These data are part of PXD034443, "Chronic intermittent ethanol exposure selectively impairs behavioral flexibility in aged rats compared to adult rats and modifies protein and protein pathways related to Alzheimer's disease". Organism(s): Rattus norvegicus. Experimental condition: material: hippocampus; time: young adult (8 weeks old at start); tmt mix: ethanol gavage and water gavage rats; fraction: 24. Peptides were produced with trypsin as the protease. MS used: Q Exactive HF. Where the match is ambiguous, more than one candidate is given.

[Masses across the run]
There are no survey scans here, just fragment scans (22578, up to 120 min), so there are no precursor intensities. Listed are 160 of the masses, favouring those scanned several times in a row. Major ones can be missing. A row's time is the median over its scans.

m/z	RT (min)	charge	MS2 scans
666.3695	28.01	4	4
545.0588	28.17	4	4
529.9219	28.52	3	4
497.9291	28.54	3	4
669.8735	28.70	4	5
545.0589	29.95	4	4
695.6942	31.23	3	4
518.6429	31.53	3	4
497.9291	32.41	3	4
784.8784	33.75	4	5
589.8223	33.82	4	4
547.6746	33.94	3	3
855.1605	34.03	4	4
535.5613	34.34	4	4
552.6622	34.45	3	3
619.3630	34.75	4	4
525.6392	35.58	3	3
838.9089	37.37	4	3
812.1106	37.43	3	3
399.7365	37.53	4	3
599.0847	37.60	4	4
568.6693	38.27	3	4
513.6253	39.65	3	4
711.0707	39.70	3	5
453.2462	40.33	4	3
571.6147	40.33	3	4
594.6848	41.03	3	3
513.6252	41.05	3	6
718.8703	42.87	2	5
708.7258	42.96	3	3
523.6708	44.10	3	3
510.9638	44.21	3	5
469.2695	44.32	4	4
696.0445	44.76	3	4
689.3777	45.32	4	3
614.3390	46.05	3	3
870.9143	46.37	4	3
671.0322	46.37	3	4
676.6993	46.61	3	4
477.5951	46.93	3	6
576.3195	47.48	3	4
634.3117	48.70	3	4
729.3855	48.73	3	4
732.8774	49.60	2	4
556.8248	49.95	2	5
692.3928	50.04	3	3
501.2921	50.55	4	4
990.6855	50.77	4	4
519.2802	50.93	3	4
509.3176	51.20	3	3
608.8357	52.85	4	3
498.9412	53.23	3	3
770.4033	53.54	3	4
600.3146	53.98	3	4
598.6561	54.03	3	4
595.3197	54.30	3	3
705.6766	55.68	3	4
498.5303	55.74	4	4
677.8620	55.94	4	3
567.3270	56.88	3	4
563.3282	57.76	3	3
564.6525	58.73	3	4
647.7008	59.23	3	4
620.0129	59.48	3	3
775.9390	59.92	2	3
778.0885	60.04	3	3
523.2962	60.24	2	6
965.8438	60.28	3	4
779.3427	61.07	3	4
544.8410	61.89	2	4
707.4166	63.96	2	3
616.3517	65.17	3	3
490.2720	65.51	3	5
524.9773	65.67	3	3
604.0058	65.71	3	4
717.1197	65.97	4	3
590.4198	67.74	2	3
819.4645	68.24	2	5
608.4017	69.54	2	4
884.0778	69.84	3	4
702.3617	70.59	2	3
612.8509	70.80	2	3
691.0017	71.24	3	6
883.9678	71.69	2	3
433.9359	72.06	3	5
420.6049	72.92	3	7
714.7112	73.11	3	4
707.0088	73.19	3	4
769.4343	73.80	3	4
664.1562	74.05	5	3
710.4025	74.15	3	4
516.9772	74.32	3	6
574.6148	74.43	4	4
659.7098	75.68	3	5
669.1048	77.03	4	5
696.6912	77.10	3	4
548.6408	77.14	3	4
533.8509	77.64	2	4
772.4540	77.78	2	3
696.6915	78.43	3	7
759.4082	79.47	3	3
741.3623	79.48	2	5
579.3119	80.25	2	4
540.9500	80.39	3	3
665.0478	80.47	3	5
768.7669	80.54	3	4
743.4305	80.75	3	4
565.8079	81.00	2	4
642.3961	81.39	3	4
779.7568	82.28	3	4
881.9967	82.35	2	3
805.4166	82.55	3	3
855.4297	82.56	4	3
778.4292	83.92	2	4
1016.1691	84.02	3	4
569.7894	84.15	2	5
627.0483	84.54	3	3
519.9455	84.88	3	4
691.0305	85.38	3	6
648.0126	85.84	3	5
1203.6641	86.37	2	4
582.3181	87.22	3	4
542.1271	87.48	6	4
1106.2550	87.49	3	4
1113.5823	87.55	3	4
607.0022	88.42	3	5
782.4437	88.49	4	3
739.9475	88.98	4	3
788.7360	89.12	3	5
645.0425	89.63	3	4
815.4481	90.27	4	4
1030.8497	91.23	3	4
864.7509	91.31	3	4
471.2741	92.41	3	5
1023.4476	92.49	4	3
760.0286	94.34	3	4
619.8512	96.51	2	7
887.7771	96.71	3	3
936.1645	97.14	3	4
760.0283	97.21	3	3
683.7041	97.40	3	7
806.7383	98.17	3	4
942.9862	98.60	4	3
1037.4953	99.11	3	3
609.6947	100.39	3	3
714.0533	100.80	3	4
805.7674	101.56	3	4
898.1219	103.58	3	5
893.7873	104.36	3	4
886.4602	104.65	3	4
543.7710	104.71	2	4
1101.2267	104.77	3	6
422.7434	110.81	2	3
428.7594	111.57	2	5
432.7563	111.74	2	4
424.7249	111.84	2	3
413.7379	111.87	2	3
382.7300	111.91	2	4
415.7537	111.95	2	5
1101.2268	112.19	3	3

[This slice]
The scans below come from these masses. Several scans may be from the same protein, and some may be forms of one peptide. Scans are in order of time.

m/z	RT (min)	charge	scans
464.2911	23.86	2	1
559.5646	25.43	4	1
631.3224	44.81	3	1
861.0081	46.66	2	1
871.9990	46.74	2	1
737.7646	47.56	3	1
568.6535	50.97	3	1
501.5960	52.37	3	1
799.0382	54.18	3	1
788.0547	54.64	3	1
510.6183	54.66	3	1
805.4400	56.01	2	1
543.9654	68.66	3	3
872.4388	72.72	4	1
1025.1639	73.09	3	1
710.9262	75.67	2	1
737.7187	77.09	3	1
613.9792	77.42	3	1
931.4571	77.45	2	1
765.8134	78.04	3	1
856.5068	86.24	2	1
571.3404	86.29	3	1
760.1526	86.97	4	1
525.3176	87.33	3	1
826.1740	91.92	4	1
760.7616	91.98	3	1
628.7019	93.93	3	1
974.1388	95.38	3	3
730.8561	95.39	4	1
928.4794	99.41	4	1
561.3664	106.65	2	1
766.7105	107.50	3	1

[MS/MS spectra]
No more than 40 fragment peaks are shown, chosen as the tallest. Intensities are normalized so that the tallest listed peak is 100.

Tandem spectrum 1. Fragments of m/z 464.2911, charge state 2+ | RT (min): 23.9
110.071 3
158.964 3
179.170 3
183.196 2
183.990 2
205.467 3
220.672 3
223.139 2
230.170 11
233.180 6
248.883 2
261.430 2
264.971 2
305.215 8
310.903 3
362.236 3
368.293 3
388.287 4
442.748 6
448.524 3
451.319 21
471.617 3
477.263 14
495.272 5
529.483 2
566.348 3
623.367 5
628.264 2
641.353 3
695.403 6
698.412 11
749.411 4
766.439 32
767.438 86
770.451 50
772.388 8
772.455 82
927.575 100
ID: unknown

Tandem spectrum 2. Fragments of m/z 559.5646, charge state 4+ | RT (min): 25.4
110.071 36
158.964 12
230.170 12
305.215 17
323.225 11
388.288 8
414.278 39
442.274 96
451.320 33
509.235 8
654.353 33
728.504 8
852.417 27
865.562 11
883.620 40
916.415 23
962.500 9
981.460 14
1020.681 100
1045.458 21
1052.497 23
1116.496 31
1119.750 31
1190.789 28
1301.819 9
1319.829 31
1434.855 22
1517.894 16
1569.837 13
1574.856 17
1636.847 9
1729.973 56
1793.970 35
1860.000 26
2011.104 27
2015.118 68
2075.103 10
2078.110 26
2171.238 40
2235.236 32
ID: [TMTpro]-HPDM[Oxidation]DEAVHK[TMTpro]K[TMTpro]
Estimated probability: 99%
From: SH3 and multiple ankyrin repeat domains protein 1 (Shank1, Q9WV48)
Annotation: 110.07 = Imm-H; 305.22 = whole tag; 414.28 = a1; 442.27 = b1; 451.32 = y1; 654.35 = b3; 852.42 = b5-64; 883.62 = y2; 916.42 = b5; 981.46 = b6-64; 1020.68 = y3; 1045.46 = b6; 1052.50 = b7-64; 1116.50 = b7; 1119.75 = y4; 1190.79 = y5; 1301.82 = y6-18; 1319.83 = y6; 1434.86 = y7; 1517.89 = y8-64; 1729.97 = y10-64; 1793.97 = y10; 2235.24 = p

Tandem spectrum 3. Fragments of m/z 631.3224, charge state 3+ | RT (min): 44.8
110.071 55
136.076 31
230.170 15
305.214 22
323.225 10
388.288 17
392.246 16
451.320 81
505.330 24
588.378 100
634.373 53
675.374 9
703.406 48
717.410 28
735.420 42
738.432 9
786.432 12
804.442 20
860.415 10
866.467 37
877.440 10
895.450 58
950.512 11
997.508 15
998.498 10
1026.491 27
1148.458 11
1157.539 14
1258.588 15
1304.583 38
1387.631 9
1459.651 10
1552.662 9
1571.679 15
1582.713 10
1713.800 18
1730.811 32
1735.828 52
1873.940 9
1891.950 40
ID: [TMTpro]-SLETC[Carbamidomethyl]MYDHK[TMTpro]
Estimated probability: 99%
From: Cytoplasmic dynein 1 heavy chain 1 (Dync1h1, P38650)
Annotation: 110.07 = Imm-H; 136.08 = Imm-Y; 305.21 = whole tag; 392.25 = b1; 451.32 = y1; 505.33 = b2; 588.38 = y2; 634.37 = b3; 703.41 = y3; 717.41 = b4-18; 735.42 = b4; 866.47 = y4; 877.44 = b5-18; 895.45 = b5; 997.51 = y5; 998.50 = a6; 1026.49 = b6; 1157.54 = y6; 1258.59 = y7; 1304.58 = b8; 1387.63 = y8; 1891.95 = p

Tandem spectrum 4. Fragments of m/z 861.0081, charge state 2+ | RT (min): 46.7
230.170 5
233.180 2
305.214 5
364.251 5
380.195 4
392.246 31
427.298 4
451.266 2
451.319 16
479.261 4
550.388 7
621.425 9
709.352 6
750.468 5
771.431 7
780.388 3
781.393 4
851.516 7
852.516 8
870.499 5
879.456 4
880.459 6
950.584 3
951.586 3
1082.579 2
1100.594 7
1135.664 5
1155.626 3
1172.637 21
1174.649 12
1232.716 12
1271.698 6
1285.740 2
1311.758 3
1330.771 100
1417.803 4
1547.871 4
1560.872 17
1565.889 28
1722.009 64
ID: [TMTpro]-SPPGQVTEAVK[TMTpro]
Estimated probability: 99%
From: Aldo-keto reductase family 1 member B1 (Akr1b1, P07943)
Annotation: 305.21 = whole tag; 364.25 = a1; 380.20 = internal PPGQ; 392.25 = b1; 451.32 = y1; 479.26 = internal PPGQV; 550.39 = y2; 621.43 = y3; 750.47 = y4; 771.43 = b5; 851.52 = y5; 870.50 = b6; 950.58 = y6; 1082.58 = b8-18; 1100.59 = b8; 1135.66 = y8; 1232.72 = y9; 1311.76 = y10-18

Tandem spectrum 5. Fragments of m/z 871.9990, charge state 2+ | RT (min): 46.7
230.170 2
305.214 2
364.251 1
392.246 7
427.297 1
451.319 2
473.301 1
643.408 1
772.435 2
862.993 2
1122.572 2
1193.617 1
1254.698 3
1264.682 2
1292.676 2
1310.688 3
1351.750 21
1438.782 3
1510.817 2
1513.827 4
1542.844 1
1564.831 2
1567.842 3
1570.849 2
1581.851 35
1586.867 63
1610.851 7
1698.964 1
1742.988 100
Relative to scan 4, this peptide measures about 21.98 Da heavier. Shared peaks include scan 4's b1 and y1. Moved by the same mass: scan 4's b8 to 1122.57, y9 to 1254.70.
ID: [TMTpro]-SPPGQVTEAVK[TMTpro] and a sodium ion in place of a proton (+21.982 Da), position not fixed by the fragments
Estimated probability: 90%
From: Aldo-keto reductase family 1 member B1 (Akr1b1, P07943)
Annotation: 305.21 = whole tag; 364.25 = a1; 392.25 = b1; 451.32 = y1; 862.99 = p-18(2+); 1122.57 = b8; 1193.62 = b9; 1254.70 = y9; 1264.68 = a10; 1292.68 = b10; 1351.75 = y10; 1742.99 = p

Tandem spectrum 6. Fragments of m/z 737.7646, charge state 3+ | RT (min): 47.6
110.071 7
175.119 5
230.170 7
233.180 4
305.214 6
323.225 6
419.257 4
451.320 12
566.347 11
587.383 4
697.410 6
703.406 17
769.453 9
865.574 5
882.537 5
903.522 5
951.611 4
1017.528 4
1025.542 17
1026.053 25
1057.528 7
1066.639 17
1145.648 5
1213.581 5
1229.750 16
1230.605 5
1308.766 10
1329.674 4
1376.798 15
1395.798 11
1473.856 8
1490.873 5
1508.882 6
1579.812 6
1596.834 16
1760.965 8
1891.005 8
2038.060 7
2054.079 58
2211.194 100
ID: [TMTpro]-VK[TMTpro]DDIESLHDK[TMTpro]
Estimated probability: 99%
From: Cytoplasmic dynein 1 heavy chain 1 (Dync1h1, P38650)
Annotation: 110.07 = Imm-H; 305.21 = whole tag; 451.32 = y1; 566.35 = y2; 703.41 = y3; 903.52 = y5; 951.61 = b3; 1066.64 = b4; 1145.65 = y7; 1308.77 = b6; 1395.80 = b7; 1490.87 = b8-18; 1508.88 = b8; 1760.97 = b10

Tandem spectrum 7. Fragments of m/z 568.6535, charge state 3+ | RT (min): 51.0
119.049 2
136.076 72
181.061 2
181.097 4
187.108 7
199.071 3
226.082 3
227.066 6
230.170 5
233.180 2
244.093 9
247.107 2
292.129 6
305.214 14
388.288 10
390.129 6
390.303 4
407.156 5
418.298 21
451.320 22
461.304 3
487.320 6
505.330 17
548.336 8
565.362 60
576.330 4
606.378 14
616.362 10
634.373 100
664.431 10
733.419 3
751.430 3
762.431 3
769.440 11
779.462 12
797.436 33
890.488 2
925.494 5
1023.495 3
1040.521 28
ID: [TMTpro]-LSEYQDVNK[TMTpro]
Estimated probability: 99%
From: Rho GTPase-activating protein 44 (Arhgap44, F1LQX4)
Annotation: 136.08 = Imm-Y; 244.09 = internal QD; 292.13 = internal YQ; 305.21 = whole tag; 390.30 = a1; 407.16 = internal YQD; 418.30 = b1; 451.32 = y1; 487.32 = b2-18; 505.33 = b2; 548.34 = y2-17; 565.36 = y2; 606.38 = a3; 616.36 = b3-18; 634.37 = b3; 664.43 = y3; 762.43 = y4-17; 769.44 = a4; 779.46 = y4; 797.44 = b4; 890.49 = y5-17; 925.49 = b5; 1023.50 = b6-17; 1040.52 = b6

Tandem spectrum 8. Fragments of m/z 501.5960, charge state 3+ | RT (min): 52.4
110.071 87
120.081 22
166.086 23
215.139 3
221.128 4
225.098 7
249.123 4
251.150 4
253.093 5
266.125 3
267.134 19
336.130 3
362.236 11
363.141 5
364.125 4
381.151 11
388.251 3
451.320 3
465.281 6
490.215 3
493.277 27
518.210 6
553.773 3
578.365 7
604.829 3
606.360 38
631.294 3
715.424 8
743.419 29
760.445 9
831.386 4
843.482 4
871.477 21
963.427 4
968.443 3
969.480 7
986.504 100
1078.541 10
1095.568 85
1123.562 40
ID: [TMTpro]-GMLHQDHITF
Estimated probability: 99%
From: Cytoplasmic dynein 1 heavy chain 1 (Dync1h1, P38650)
Annotation: 110.07 = Imm-H; 120.08 = Imm-F; 166.09 = y1; 215.14 = internal IT; 225.10 = internal DH-28; 249.12 = y2-18; 251.15 = internal LH; 253.09 = internal DH; 266.13 = internal HQ; 267.13 = y2; 362.24 = b1; 381.15 = internal HQD; 465.28 = a2; 493.28 = b2; 518.21 = internal HQDH; 553.77 = b7-17(2+); 578.37 = a3; 606.36 = b3; 715.42 = a4; 743.42 = b4; 843.48 = a5; 871.48 = b5; 969.48 = b6-17; 986.50 = b6; 1095.57 = a7; 1123.56 = b7

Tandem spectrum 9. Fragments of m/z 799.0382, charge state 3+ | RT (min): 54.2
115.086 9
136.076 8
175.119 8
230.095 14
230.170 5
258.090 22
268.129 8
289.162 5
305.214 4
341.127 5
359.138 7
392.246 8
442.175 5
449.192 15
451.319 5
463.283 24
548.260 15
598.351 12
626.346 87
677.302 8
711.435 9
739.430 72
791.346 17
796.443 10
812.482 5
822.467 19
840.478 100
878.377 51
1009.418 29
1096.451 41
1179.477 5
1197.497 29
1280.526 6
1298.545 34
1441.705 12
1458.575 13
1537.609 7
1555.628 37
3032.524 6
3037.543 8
ID: [TMTpro]-SAYITPC[Carbamidomethyl]TTSMSNEVC[Carbamidomethyl]NR
Estimated probability: 99%
From: GDNF family receptor alpha-1 (Gfra1, Q62997)
Annotation: 136.08 = Imm-Y; 175.12 = y1; 230.10 = internal PC[Carbamidomethyl]-28; 258.09 = internal PC[Carbamidomethyl]; 289.16 = y2; 305.21 = whole tag; 341.13 = internal TPC[Carbamidomethyl]-18; 359.14 = internal TPC[Carbamidomethyl]; 392.25 = b1; 449.19 = y3; 463.28 = b2; 548.26 = y4; 598.35 = a3; 626.35 = b3; 677.30 = y5; 711.44 = a4; 739.43 = b4; 791.35 = y6; 812.48 = a5; 822.47 = b5-18; 840.48 = b5; 878.38 = y7; 1009.42 = y8; 1096.45 = y9; 1179.48 = y10-18; 1197.50 = y10; 1280.53 = y11-18; 1298.55 = y11; 1458.58 = y12; 1537.61 = y13-18; 1555.63 = y13

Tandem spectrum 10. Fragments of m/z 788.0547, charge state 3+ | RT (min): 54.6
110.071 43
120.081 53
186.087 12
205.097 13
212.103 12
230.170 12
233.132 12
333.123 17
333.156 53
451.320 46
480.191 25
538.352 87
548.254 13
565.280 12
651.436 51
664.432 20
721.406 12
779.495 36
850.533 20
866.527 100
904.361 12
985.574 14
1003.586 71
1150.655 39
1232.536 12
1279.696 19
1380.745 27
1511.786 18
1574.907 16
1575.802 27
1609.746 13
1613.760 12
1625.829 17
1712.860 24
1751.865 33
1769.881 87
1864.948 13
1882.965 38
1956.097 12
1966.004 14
ID: FGQM[Oxidation]LGSNMTEFHSQISK[TMTpro]
Estimated probability: 98%
From: Cytoplasmic dynein 1 heavy chain 1 (Dync1h1, P38650)
Annotation: 110.07 = Imm-H; 120.08 = Imm-F; 186.09 = internal GQ; 205.10 = b2; 333.12 = internal GQM[Oxidation]; 333.16 = b3; 451.32 = y1; 480.19 = b4; 538.35 = y2; 651.44 = y3; 779.50 = y4; 866.53 = y5; 985.57 = y6-18; 1003.59 = y6; 1150.66 = y7; 1279.70 = y8; 1380.75 = y9; 1511.79 = y10; 1625.83 = y11; 1712.86 = y12; 1751.87 = y13-18; 1769.88 = y13; 1864.95 = y14-18; 1882.97 = y14; 1966.00 = y15-64

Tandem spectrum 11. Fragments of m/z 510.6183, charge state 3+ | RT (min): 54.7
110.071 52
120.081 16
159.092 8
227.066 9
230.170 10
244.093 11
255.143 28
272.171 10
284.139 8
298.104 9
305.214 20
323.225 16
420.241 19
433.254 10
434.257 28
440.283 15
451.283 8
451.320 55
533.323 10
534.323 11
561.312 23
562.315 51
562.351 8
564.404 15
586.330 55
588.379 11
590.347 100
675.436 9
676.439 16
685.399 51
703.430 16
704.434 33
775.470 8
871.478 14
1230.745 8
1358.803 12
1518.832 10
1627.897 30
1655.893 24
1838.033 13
ID: [TMTpro]-EQPWVSVQPR
Estimated probability: 99%
From: Cytoplasmic dynein 1 heavy chain 1 (Dync1h1, P38650)
Annotation: 159.09 = Imm-W; 255.14 = y2-17; 272.17 = y2; 305.21 = whole tag; 434.26 = b1; 534.32 = a2; 562.32 = b2; 586.33 = y5; 685.40 = y6; 871.48 = y7

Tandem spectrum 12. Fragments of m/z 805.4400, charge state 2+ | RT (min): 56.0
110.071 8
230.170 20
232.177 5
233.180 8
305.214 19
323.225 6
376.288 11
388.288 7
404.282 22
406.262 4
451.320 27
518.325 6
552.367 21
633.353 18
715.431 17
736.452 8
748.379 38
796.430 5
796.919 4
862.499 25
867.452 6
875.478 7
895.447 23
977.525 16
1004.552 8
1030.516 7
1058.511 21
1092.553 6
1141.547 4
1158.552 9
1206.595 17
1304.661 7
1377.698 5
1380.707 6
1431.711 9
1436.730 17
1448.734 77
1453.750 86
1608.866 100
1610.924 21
ID: [TMTpro]-VNDDFYTK[TMTpro]
Estimated probability: 99%
From: Shisa family member 9 (Shisa9, A0A8I6ACW8)
Annotation: 305.21 = whole tag; 376.29 = a1; 404.28 = b1; 451.32 = y1; 518.33 = b2; 552.37 = y2; 633.35 = b3; 715.43 = y3; 748.38 = b4; 796.43 = p-18(2+); 796.92 = p-17(2+); 862.50 = y4; 867.45 = a5; 895.45 = b5; 977.53 = y5; 1030.52 = a6; 1058.51 = b6; 1092.55 = y6; 1141.55 = b7-18; 1206.60 = y7

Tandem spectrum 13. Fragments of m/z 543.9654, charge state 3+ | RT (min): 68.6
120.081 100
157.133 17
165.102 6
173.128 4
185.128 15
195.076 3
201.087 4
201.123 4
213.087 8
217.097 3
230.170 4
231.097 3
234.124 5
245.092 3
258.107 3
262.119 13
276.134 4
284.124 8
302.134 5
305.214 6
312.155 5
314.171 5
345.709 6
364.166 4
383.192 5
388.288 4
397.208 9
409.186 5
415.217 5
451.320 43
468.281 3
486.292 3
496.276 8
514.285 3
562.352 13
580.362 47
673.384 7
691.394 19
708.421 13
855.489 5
ID: LAETVFNFQEK[TMTpro]
Estimated probability: 99%
From: Cytoplasmic dynein 1 heavy chain 1 (Dync1h1, P38650)
Annotation: 120.08 = Imm-F; 157.13 = a2; 173.13 = internal TV-28; 185.13 = b2; 201.09 = internal AE; 201.12 = internal TV; 213.09 = internal ET-18; 231.10 = internal ET; 234.12 = internal FN-28; 258.11 = internal QE; 262.12 = internal FN; 276.13 = internal FQ; 284.12 = internal AET-18; 302.13 = internal AET; 305.21 = whole tag; 314.17 = b3; 345.71 = y3-18(2+); 397.21 = b4-18; 409.19 = internal FNF; 415.22 = b4; 451.32 = y1; 486.29 = a5; 496.28 = b5-18; 514.29 = b5; 562.35 = y2-18; 580.36 = y2; 691.39 = y3-17; 708.42 = y3; 855.49 = y4

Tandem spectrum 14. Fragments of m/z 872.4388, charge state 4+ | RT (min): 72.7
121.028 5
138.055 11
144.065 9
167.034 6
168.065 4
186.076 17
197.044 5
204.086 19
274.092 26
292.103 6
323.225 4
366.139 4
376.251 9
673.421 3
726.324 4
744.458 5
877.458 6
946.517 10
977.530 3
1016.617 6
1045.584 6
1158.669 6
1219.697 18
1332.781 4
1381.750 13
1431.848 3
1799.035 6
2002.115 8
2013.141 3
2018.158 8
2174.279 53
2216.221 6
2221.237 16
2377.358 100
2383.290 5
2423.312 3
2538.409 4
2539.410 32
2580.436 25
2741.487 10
ID: [TMTpro]-APSIASDVLPGAK[TMTpro]PSR, carrying O-linked sugar of composition HexNAc2Hex2NeuAc2 (+1312.455 Da) at an undetermined site
Estimated probability: 90%
From: Plexin-B1 (Plxnb1, D3ZDX5)
Annotation: 138.06 = HexNAc fragment oxonium; 144.07 = HexNAc fragment oxonium; 168.07 = HexNAc-2H2O oxonium; 186.08 = HexNAc-H2O oxonium; 204.09 = HexNAc oxonium; 274.09 = NeuAc-H2O oxonium; 292.10 = NeuAc oxonium; 366.14 = HexHexNAc oxonium; 376.25 = b1; 673.42 = b4; 744.46 = b5; 946.52 = b7; 1016.62 = y7; 1045.58 = b8; 1158.67 = b9; 1799.04 = y15; 2174.28 = Y0; 2377.36 = Y1

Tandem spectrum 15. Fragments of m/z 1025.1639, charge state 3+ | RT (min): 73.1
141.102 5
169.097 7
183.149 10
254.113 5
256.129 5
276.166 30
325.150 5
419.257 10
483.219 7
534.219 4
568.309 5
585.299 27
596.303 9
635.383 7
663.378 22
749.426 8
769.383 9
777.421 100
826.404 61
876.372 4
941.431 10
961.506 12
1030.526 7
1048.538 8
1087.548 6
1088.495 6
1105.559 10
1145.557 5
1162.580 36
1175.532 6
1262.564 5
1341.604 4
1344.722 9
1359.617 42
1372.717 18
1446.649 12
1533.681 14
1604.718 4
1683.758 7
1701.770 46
ID: [TMTpro]-GGPFNPSSGGPLPASSPSSFDGPSPPDTR
Estimated probability: 99%
From: SH3 and multiple ankyrin repeat domains protein 1 (Shank1, Q9WV48)
Annotation: 141.10 = internal PA-28; 169.10 = internal PA; 256.13 = internal PAS; 276.17 = y2; 419.26 = b2; 483.22 = internal PSSGGP; 534.22 = internal PSSFD; 585.30 = y5; 635.38 = a4; 663.38 = b4; 749.43 = a5; 769.38 = y7; 777.42 = b5; 826.40 = y8; 941.43 = y9; 961.51 = b7; 1030.53 = b8-18; 1048.54 = b8; 1087.55 = b9-18; 1088.50 = y10; 1105.56 = b9; 1145.56 = b10-17; 1162.58 = b10; 1175.53 = y11; 1262.56 = y12; 1341.60 = y13-18; 1344.72 = a12; 1359.62 = y13; 1372.72 = b12; 1446.65 = y14; 1533.68 = y15; 1604.72 = y16; 1683.76 = y17-18; 1701.77 = y17

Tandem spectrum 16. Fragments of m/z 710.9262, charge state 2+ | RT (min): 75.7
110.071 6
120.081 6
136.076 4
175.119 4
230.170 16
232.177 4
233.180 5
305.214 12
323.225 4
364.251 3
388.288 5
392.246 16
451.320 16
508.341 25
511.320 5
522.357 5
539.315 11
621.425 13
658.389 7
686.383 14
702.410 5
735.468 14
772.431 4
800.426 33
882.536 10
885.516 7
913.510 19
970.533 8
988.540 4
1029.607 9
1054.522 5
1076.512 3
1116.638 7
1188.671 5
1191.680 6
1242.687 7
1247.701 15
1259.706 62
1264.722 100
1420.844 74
ID: [TMTpro]-SFFNLGK[TMTpro]
Estimated probability: 99%
From: Rho GTPase activating protein 32 (Arhgap32, A0ABK0LN08)
Annotation: 120.08 = Imm-F; 305.21 = whole tag; 364.25 = a1; 392.25 = b1; 451.32 = y1; 508.34 = y2; 511.32 = a2; 539.32 = b2; 621.43 = y3; 658.39 = a3; 686.38 = b3; 702.41 = p-17(2+); 735.47 = y4; 772.43 = a4; 800.43 = b4; 882.54 = y5; 885.52 = a5; 913.51 = b5; 970.53 = b6; 1029.61 = y6; 1420.84 = p

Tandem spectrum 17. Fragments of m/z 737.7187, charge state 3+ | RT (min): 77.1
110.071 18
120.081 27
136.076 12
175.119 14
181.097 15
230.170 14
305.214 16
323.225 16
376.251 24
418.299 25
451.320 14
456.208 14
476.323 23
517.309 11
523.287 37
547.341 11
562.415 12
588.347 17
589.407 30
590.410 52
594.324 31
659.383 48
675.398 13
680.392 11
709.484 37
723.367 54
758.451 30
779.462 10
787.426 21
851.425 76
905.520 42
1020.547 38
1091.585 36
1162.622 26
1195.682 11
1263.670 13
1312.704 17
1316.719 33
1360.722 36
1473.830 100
ID: [TMTpro]-AM[Oxidation]AEQPTAADFVAATLQR
Estimated probability: 99%
From: Rho GTPase activating protein 32 (Arhgap32, A0ABK0LN08)
Annotation: 120.08 = Imm-F; 175.12 = y1; 305.21 = whole tag; 376.25 = b1; 456.21 = internal EQPT; 517.31 = y4; 523.29 = b2; 588.35 = y5; 594.32 = b3; 659.38 = y6; 723.37 = b4; 758.45 = y7; 787.43 = b5-64; 851.43 = b5; 905.52 = y8; 1020.55 = y9; 1091.59 = y10; 1162.62 = y11; 1263.67 = y12; 1360.72 = y13

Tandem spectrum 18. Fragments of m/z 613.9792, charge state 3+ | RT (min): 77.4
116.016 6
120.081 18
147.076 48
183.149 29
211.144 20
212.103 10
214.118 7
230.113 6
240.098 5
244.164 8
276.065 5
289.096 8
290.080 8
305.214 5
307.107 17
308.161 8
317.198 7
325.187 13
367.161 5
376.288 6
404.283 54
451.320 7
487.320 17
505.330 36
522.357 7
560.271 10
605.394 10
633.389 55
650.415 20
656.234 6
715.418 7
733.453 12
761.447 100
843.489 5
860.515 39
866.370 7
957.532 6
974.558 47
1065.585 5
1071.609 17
ID: [TMTpro]-VTQQVNPIFSDC[Carbamidomethyl]Q
Estimated probability: 99%
From: GMP reductase (Gmpr2, A0A0G2JX25)
Annotation: 120.08 = Imm-F; 147.08 = y1; 183.15 = internal PI-28; 211.14 = internal PI; 212.10 = internal NP; 214.12 = internal VN; 230.11 = internal TQ; 276.07 = internal DC[Carbamidomethyl]; 289.10 = y2-18; 290.08 = y2-17; 305.21 = whole tag; 307.11 = y2; 325.19 = internal NPI; 376.29 = a1; 404.28 = b1; 487.32 = b2-18; 505.33 = b2; 560.27 = internal PIFSD; 605.39 = a3; 633.39 = b3; 656.23 = y5; 733.45 = a4; 761.45 = b4; 843.49 = b5-17; 860.52 = b5; 866.37 = y7; 957.53 = b6-17; 974.56 = b6; 1071.61 = b7

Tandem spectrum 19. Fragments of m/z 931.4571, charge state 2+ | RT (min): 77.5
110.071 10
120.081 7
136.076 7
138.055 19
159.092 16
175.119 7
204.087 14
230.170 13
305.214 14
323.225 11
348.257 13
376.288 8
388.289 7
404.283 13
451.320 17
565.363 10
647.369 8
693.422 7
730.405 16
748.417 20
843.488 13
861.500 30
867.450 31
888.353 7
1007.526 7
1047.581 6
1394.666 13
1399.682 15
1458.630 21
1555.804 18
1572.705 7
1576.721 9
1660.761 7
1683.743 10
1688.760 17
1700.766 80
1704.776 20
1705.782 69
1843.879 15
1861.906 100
ID: none found

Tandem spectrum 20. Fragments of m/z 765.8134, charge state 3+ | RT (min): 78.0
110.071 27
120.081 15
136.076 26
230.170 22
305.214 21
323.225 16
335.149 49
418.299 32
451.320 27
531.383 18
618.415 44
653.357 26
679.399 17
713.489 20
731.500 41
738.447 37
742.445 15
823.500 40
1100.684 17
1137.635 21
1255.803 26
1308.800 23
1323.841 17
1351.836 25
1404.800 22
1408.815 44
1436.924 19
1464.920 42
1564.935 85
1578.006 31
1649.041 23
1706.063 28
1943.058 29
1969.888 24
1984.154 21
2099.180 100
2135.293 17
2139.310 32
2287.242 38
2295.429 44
ID: [TMTpro]-LLSLPPDK[TMTpro]PFGAK[TMTpro]
Estimated probability: 99%
From: SH3 and multiple ankyrin repeat domains protein 1 (Shank1, Q9WV48)
Annotation: 120.08 = Imm-F; 305.21 = whole tag; 418.30 = b1; 451.32 = y1; 531.38 = b2; 618.42 = b3; 713.49 = b4-18; 731.50 = b4; 742.45 = internal PPDK[TMTpro]; 823.50 = y5; 1255.80 = y6; 1564.94 = y9; 2295.43 = p

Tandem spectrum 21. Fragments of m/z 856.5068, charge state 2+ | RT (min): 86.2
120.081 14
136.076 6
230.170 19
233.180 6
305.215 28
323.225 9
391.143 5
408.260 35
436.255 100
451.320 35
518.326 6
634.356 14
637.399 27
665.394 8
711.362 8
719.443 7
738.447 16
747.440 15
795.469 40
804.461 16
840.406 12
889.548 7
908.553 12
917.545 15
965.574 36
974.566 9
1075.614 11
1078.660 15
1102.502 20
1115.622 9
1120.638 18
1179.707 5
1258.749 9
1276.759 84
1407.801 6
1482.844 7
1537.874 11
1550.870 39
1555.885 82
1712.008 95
ID: [TMTpro]-MPTLGLGTWK[TMTpro]
Estimated probability: 99%
From: Aldo-keto reductase family 1 member B1 (Akr1b1, P07943)
Annotation: 305.22 = whole tag; 408.26 = a1; 436.26 = b1; 451.32 = y1; 634.36 = b3; 637.40 = y2; 719.44 = a4; 738.45 = y3; 747.44 = b4; 795.47 = y4; 804.46 = b5; 889.55 = a6; 908.55 = y5; 917.55 = b6; 965.57 = y6; 974.57 = b7; 1075.61 = b8; 1078.66 = y7; 1179.71 = y8; 1258.75 = y9-18; 1276.76 = y9; 1712.01 = p

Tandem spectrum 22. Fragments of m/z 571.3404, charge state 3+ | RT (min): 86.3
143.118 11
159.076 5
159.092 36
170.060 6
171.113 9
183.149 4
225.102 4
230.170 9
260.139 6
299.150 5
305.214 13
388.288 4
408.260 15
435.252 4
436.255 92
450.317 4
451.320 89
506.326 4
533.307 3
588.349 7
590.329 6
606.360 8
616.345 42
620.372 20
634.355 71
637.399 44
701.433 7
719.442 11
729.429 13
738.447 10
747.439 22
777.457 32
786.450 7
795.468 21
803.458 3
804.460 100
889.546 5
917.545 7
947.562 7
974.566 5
The same neutral mass as scan 21, at another charge and at about the same time. Shared peaks include scan 21's b4, b5, b6, b7, y1, y2, y3 and y4.
ID: [TMTpro]-MPTLGLGTWK[TMTpro]
Estimated probability: 99%
From: Aldo-keto reductase family 1 member B1 (Akr1b1, P07943)
Annotation: 143.12 = internal LG-28; 159.08 = internal GT; 159.09 = Imm-W; 171.11 = internal LG; 305.21 = whole tag; 408.26 = a1; 436.26 = b1; 451.32 = y1; 533.31 = b2; 606.36 = a3; 616.35 = b3-18; 620.37 = y2-17; 634.36 = b3; 637.40 = y2; 719.44 = a4; 729.43 = b4-18; 738.45 = y3; 747.44 = b4; 777.46 = y4-18; 786.45 = b5-18; 795.47 = y4; 804.46 = b5; 889.55 = a6; 917.55 = b6; 947.56 = y6-18; 974.57 = b7

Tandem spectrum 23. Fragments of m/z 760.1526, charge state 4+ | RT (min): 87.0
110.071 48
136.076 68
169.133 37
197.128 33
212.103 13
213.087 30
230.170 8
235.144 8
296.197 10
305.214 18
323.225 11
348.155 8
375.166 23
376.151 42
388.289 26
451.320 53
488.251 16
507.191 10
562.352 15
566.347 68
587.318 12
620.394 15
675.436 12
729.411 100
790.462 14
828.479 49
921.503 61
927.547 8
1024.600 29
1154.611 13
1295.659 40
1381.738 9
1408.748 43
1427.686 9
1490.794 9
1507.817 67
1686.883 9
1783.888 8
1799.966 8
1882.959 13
ID: MDLEK[TMTpro]PNYIVPDYMPVVYDK[TMTpro]
Estimated probability: 99%
From: Cytoplasmic dynein 1 heavy chain 1 (Dync1h1, P38650)
Annotation: 136.08 = Imm-Y; 169.13 = internal VP-28; 197.13 = internal VP; 212.10 = internal PN; 213.09 = internal PD; 296.20 = internal PVV; 305.21 = whole tag; 375.17 = internal PNY; 376.15 = internal PDY; 451.32 = y1; 488.25 = internal PNYI; 507.19 = internal PDYM; 562.35 = internal EK[TMTpro]; 566.35 = y2; 587.32 = internal PNYIV; 675.44 = internal LEK[TMTpro]; 729.41 = y3; 790.46 = internal DLEK[TMTpro]; 828.48 = y4; 921.50 = b5; 927.55 = y5; 1024.60 = y6; 1295.66 = b8; 1408.75 = b9; 1490.79 = b10-17; 1507.82 = b10; 1882.96 = b13

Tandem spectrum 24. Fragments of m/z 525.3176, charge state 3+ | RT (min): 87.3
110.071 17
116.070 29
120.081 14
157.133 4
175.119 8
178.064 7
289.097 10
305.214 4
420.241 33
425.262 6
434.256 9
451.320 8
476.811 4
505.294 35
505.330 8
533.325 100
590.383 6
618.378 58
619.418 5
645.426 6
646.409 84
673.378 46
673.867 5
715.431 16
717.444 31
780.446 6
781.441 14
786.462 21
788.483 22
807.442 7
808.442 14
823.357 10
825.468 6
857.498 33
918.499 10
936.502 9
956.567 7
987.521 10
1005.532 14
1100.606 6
ID: [TMTpro]-Q[Deamidated]ALVAIFTHLR
Estimated probability: 99%
From: Cytoplasmic dynein 1 heavy chain 1 (Dync1h1, P38650)
Annotation: 110.07 = Imm-H; 120.08 = Imm-F; 175.12 = y1; 305.21 = whole tag; 425.26 = y3; 434.26 = b1; 505.29 = b2; 590.38 = a3; 618.38 = b3; 673.38 = y5; 717.44 = b4; 786.46 = y6; 788.48 = b5; 857.50 = y7; 956.57 = y8

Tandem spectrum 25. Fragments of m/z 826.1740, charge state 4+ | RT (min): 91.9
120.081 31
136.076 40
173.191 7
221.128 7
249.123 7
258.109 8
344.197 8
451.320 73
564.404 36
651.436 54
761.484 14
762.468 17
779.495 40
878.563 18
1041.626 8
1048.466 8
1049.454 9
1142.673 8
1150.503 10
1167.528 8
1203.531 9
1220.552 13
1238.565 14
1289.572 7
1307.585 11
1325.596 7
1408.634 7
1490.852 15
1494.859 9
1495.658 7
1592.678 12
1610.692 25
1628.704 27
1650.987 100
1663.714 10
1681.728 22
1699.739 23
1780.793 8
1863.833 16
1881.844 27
ID: QELEQHSVDTASTSDAVTFITYVQSLK[TMTpro]
Estimated probability: 99%
From: Cytoplasmic dynein 1 heavy chain 1 (Dync1h1, P38650)
Annotation: 120.08 = Imm-F; 136.08 = Imm-Y; 221.13 = internal TF-28; 249.12 = internal TF; 258.11 = b2; 451.32 = y1; 564.40 = y2; 651.44 = y3; 761.48 = y4-18; 762.47 = y4-17; 779.50 = y4; 878.56 = y5; 1041.63 = y6; 1048.47 = b9-18; 1049.45 = b9-17; 1142.67 = y7; 1150.50 = b10-17; 1167.53 = b10; 1220.55 = b11-18; 1238.57 = b11; 1307.59 = b12-18; 1325.60 = b12; 1408.63 = b13-18; 1495.66 = b14-18; 1610.69 = b15-18; 1628.70 = b15; 1681.73 = b16-18; 1699.74 = b16; 1780.79 = b17-18; 1881.84 = b18-18

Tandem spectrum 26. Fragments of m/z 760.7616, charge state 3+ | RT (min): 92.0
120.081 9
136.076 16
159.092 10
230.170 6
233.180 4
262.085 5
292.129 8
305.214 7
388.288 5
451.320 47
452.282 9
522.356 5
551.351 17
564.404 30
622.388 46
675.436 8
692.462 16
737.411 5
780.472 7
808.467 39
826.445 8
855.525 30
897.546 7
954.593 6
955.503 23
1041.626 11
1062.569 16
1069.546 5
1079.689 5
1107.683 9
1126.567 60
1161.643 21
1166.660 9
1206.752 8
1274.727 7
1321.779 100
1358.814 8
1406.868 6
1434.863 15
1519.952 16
ID: [TMTpro]-FVAWM[Oxidation]NGLSVYQIK[TMTpro]
Estimated probability: 99%
From: Cytoplasmic dynein 1 heavy chain 1 (Dync1h1, P38650)
Annotation: 120.08 = Imm-F; 136.08 = Imm-Y; 159.09 = Imm-W; 262.09 = internal M[Oxidation]N; 292.13 = internal YQ; 305.21 = whole tag; 451.32 = y1; 452.28 = b1; 551.35 = b2; 564.40 = y2; 622.39 = b3; 675.44 = y3-17; 692.46 = y3; 780.47 = a4; 808.47 = b4; 855.53 = y4; 954.59 = y5; 955.50 = b5; 1041.63 = y6; 1062.57 = b7-64; 1069.55 = b6; 1126.57 = b7

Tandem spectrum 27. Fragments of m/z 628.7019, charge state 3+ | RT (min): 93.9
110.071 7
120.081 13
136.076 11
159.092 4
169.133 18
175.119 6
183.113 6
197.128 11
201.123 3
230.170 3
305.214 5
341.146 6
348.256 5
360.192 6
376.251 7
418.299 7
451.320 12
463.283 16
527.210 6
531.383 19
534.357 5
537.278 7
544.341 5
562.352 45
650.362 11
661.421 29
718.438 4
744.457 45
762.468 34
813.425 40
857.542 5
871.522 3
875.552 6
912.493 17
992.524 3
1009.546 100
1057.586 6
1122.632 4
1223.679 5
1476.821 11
ID: [TMTpro]-ASVVTLPVYLNFTR
Estimated probability: 99%
From: Cytoplasmic dynein 1 heavy chain 1 (Dync1h1, P38650)
Annotation: 120.08 = Imm-F; 136.08 = Imm-Y; 169.13 = internal PV-28; 175.12 = y1; 183.11 = internal VT-18; 197.13 = internal PV; 201.12 = internal VT; 305.21 = whole tag; 348.26 = a1; 360.19 = internal PVY; 376.25 = b1; 463.28 = b2; 534.36 = a3; 537.28 = y4; 544.34 = b3-18; 562.35 = b3; 650.36 = y5; 661.42 = b4; 744.46 = b5-18; 762.47 = b5; 813.43 = y6; 857.54 = b6-18; 875.55 = b6; 912.49 = y7; 992.52 = y8-17; 1009.55 = y8; 1122.63 = y9; 1223.68 = y10

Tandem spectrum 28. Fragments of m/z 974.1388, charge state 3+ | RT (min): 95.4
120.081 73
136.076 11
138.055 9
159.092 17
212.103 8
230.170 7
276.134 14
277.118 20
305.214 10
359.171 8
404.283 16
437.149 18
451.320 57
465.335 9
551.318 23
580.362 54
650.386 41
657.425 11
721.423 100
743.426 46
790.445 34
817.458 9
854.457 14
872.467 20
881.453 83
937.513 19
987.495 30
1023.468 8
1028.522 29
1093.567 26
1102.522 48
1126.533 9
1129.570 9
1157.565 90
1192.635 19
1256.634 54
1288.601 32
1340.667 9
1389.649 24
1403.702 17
ID: [TMTpro]-VM[Oxidation]VAC[Carbamidomethyl]FEVFQTWDDEYEK[TMTpro]
Estimated probability: 99%
From: Cytoplasmic dynein 1 heavy chain 1 (Dync1h1, P38650)
Annotation: 120.08 = Imm-F; 136.08 = Imm-Y; 159.09 = Imm-W; 276.13 = internal FQ; 277.12 = internal FE; 305.21 = whole tag; 404.28 = b1; 437.15 = internal C[Carbamidomethyl]FE; 451.32 = y1; 551.32 = b2; 580.36 = y2; 650.39 = b3; 657.43 = b4-64; 721.42 = b4; 743.43 = y3; 817.46 = b5-64; 854.46 = y4-18; 872.47 = y4; 881.45 = b5; 987.50 = y5; 1028.52 = b6; 1093.57 = b7-64; 1102.52 = y6; 1129.57 = a7; 1157.57 = b7; 1192.64 = b8-64; 1256.63 = b8; 1288.60 = y7; 1389.65 = y8; 1403.70 = b9

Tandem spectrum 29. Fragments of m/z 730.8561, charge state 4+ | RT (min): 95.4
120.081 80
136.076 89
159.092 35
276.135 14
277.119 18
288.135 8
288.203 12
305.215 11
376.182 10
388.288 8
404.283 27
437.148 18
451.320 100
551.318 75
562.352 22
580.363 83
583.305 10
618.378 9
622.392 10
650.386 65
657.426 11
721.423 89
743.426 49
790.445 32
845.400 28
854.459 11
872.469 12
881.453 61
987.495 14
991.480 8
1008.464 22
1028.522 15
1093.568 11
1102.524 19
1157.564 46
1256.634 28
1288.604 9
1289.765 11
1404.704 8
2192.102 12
Same neutral mass as scan 28, at another charge and at about the same time. The peaks in common include that scan's b8, y1, y2, y3, y4, y5, y6 and y7.
ID: [TMTpro]-VM[Oxidation]VAC[Carbamidomethyl]FEVFQTWDDEYEK[TMTpro]
Estimated probability: 99%
From: Cytoplasmic dynein 1 heavy chain 1 (Dync1h1, P38650)
Annotation: 120.08 = Imm-F; 136.08 = Imm-Y; 159.09 = Imm-W; 276.14 = internal FQ; 277.12 = internal FE; 288.14 = internal TW; 305.22 = whole tag; 404.28 = b1; 437.15 = internal C[Carbamidomethyl]FE; 451.32 = y1; 551.32 = b2; 562.35 = y2-18; 580.36 = y2; 622.39 = a3; 650.39 = b3; 657.43 = b4-64; 721.42 = b4; 743.43 = y3; 854.46 = y4-18; 872.47 = y4; 881.45 = b5; 987.50 = y5; 1028.52 = b6; 1093.57 = b7-64; 1102.52 = y6; 1157.56 = b7; 1256.63 = b8; 1288.60 = y7

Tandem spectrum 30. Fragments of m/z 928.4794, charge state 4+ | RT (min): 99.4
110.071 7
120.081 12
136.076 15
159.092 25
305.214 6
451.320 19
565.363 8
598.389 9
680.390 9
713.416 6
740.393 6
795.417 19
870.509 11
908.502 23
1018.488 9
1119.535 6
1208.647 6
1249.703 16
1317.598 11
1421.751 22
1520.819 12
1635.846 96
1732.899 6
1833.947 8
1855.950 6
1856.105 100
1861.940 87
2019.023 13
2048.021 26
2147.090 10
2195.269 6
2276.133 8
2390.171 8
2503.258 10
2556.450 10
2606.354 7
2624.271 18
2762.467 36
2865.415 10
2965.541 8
ID: [TMTpro]-RQWIVFDGDVDPEWVENLNSVLDDNK[TMTpro]
Estimated probability: 99%
From: Cytoplasmic dynein 1 heavy chain 1 (Dync1h1, P38650)
Annotation: 120.08 = Imm-F; 159.09 = Imm-W; 305.21 = whole tag; 451.32 = y1; 565.36 = y2; 680.39 = y3; 795.42 = y4; 908.50 = y5; 1208.65 = y8; 1249.70 = b7; 1421.75 = b9; 1520.82 = b10; 1635.85 = b11; 1732.90 = b12; 1833.95 = a13; 1855.95 = p(2+); 1861.94 = b13; 2048.02 = b14; 2147.09 = b15; 2276.13 = b16; 2390.17 = b17; 2503.26 = b18

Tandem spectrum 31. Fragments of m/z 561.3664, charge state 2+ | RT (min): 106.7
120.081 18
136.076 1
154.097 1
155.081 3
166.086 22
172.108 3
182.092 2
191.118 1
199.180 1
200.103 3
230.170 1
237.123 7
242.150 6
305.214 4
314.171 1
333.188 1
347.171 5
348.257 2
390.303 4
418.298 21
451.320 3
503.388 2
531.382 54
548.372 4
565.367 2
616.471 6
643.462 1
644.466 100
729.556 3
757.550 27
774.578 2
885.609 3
ID: [TMTpro]-LLLIQAF
Estimated probability: 98%
From: Cytoplasmic dynein 1 heavy chain 1 (Dync1h1, P38650)
Annotation: 120.08 = Imm-F; 166.09 = y1; 172.11 = internal QA-28; 200.10 = internal QA; 237.12 = y2; 242.15 = internal IQ; 305.21 = whole tag; 347.17 = y3-18; 390.30 = a1; 418.30 = b1; 503.39 = a2; 531.38 = b2; 616.47 = a3; 644.47 = b3; 729.56 = a4; 757.55 = b4; 885.61 = b5

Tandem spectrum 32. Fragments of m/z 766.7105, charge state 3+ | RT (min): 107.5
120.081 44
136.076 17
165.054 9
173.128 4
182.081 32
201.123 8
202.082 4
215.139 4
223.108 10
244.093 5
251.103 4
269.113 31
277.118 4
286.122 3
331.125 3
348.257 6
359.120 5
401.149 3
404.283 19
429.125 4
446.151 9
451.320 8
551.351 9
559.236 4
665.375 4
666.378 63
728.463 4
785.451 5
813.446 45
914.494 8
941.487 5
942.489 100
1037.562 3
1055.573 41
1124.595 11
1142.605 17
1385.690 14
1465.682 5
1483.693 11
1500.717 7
ID: [TMTpro]-VFDFELSNEDMATLLSY
Estimated probability: 99%
From: Aldo-keto reductase family 1 member B1 (Akr1b1, P07943)
Annotation: 120.08 = Imm-F; 136.08 = Imm-Y; 173.13 = internal LS-28; 182.08 = y1; 201.12 = internal LS; 202.08 = internal SN; 215.14 = internal TL; 244.09 = internal NE; 251.10 = y2-18; 269.11 = y2; 277.12 = internal FE; 331.13 = internal SNE; 359.12 = internal NED; 404.28 = b1; 446.15 = internal SNED; 551.35 = b2; 666.38 = b3; 785.45 = a4; 813.45 = b4; 914.49 = a5; 942.49 = b5; 1037.56 = b6-18; 1055.57 = b6; 1124.60 = b7-18; 1142.61 = b7; 1385.69 = b9; 1483.69 = b10-17; 1500.72 = b10

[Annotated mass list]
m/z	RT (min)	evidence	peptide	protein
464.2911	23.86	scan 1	unlabelled	-
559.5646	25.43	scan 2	[TMTpro]-HPDM[Oxidation]DEAVHK[TMTpro]K[TMTpro]	Shank1
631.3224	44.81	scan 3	[TMTpro]-SLETC[Carbamidomethyl]MYDHK[TMTpro]	Dync1h1
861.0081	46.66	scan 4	[TMTpro]-SPPGQVTEAVK[TMTpro]	Akr1b1
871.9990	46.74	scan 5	[TMTpro]-SPPGQVTEAVK[TMTpro] with a sodium ion in place of a proton (+21.982 Da) (unlocalised)	Akr1b1
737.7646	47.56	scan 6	[TMTpro]-VK[TMTpro]DDIESLHDK[TMTpro]	Dync1h1
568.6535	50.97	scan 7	[TMTpro]-LSEYQDVNK[TMTpro]	Arhgap44
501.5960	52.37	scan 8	[TMTpro]-GMLHQDHITF	Dync1h1
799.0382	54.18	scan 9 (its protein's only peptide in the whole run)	[TMTpro]-SAYITPC[Carbamidomethyl]TTSMSNEVC[Carbamidomethyl]NR	Gfra1 (rests on one peptide)
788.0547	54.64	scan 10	FGQM[Oxidation]LGSNMTEFHSQISK[TMTpro]	Dync1h1
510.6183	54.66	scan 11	[TMTpro]-EQPWVSVQPR	Dync1h1
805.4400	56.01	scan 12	[TMTpro]-VNDDFYTK[TMTpro]	Shisa9
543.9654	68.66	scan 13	LAETVFNFQEK[TMTpro]	Dync1h1
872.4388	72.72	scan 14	[TMTpro]-APSIASDVLPGAK[TMTpro]PSR and O-linked sugar of composition HexNAc2Hex2NeuAc2 (+1312.455 Da), position not fixed by the fragments	Plxnb1
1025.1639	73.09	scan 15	[TMTpro]-GGPFNPSSGGPLPASSPSSFDGPSPPDTR	Shank1
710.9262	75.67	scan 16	[TMTpro]-SFFNLGK[TMTpro]	Arhgap32
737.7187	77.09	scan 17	[TMTpro]-AM[Oxidation]AEQPTAADFVAATLQR	Arhgap32
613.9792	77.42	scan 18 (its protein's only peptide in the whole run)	[TMTpro]-VTQQVNPIFSDC[Carbamidomethyl]Q	Gmpr2 (rests on one peptide)
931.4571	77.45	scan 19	unlabelled	-
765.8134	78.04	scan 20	[TMTpro]-LLSLPPDK[TMTpro]PFGAK[TMTpro]	Shank1
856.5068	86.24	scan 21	[TMTpro]-MPTLGLGTWK[TMTpro]	Akr1b1
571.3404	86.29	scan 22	[TMTpro]-MPTLGLGTWK[TMTpro]	Akr1b1
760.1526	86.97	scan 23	MDLEK[TMTpro]PNYIVPDYMPVVYDK[TMTpro]	Dync1h1
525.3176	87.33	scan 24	[TMTpro]-Q[Deamidated]ALVAIFTHLR	Dync1h1
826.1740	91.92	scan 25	QELEQHSVDTASTSDAVTFITYVQSLK[TMTpro]	Dync1h1
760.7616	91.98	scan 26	[TMTpro]-FVAWM[Oxidation]NGLSVYQIK[TMTpro]	Dync1h1
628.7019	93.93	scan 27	[TMTpro]-ASVVTLPVYLNFTR	Dync1h1
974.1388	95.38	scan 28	[TMTpro]-VM[Oxidation]VAC[Carbamidomethyl]FEVFQTWDDEYEK[TMTpro]	Dync1h1
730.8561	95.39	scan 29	[TMTpro]-VM[Oxidation]VAC[Carbamidomethyl]FEVFQTWDDEYEK[TMTpro]	Dync1h1
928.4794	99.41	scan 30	[TMTpro]-RQWIVFDGDVDPEWVENLNSVLDDNK[TMTpro]	Dync1h1
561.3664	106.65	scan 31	[TMTpro]-LLLIQAF	Dync1h1
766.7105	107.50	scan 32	[TMTpro]-VFDFELSNEDMATLLSY	Akr1b1

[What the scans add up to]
- Scans 2, 15 and 20: 3 peptides of SH3 and multiple ankyrin repeat domains protein 1 (Shank1, Q9WV48). These scans cover residues 759-769, 959-987 and 2087-2099 of its 2167 residues.
- Scans 3, 6, 8, 10, 11, 13, 23, 24, 25, 26, 27, 28, 29, 30 and 31: 14 peptides of Cytoplasmic dynein 1 heavy chain 1 (Dync1h1, P38650). These scans cover residues 353-363, 410-427, 610-620, 834-844, 861-870, 1129-1146, 1149-1175, 1346-1355, 2296-2321, 2947-2960, 3111-3130, 3872-3881, 3988-3994 and 4600-4613 of its 4644 residues.
- Scans 4, 5, 21, 22 and 32: 3 peptides of Aldo-keto reductase family 1 member B1 (Akr1b1, P07943). These scans cover residues 13-33 and 276-292 of its 316 residues.
- Scans 16 and 17: 2 peptides of Rho GTPase activating protein 32 (Arhgap32, A0ABK0LN08). These scans cover residues 687-693 and 1307-1324 of its 2112 residues.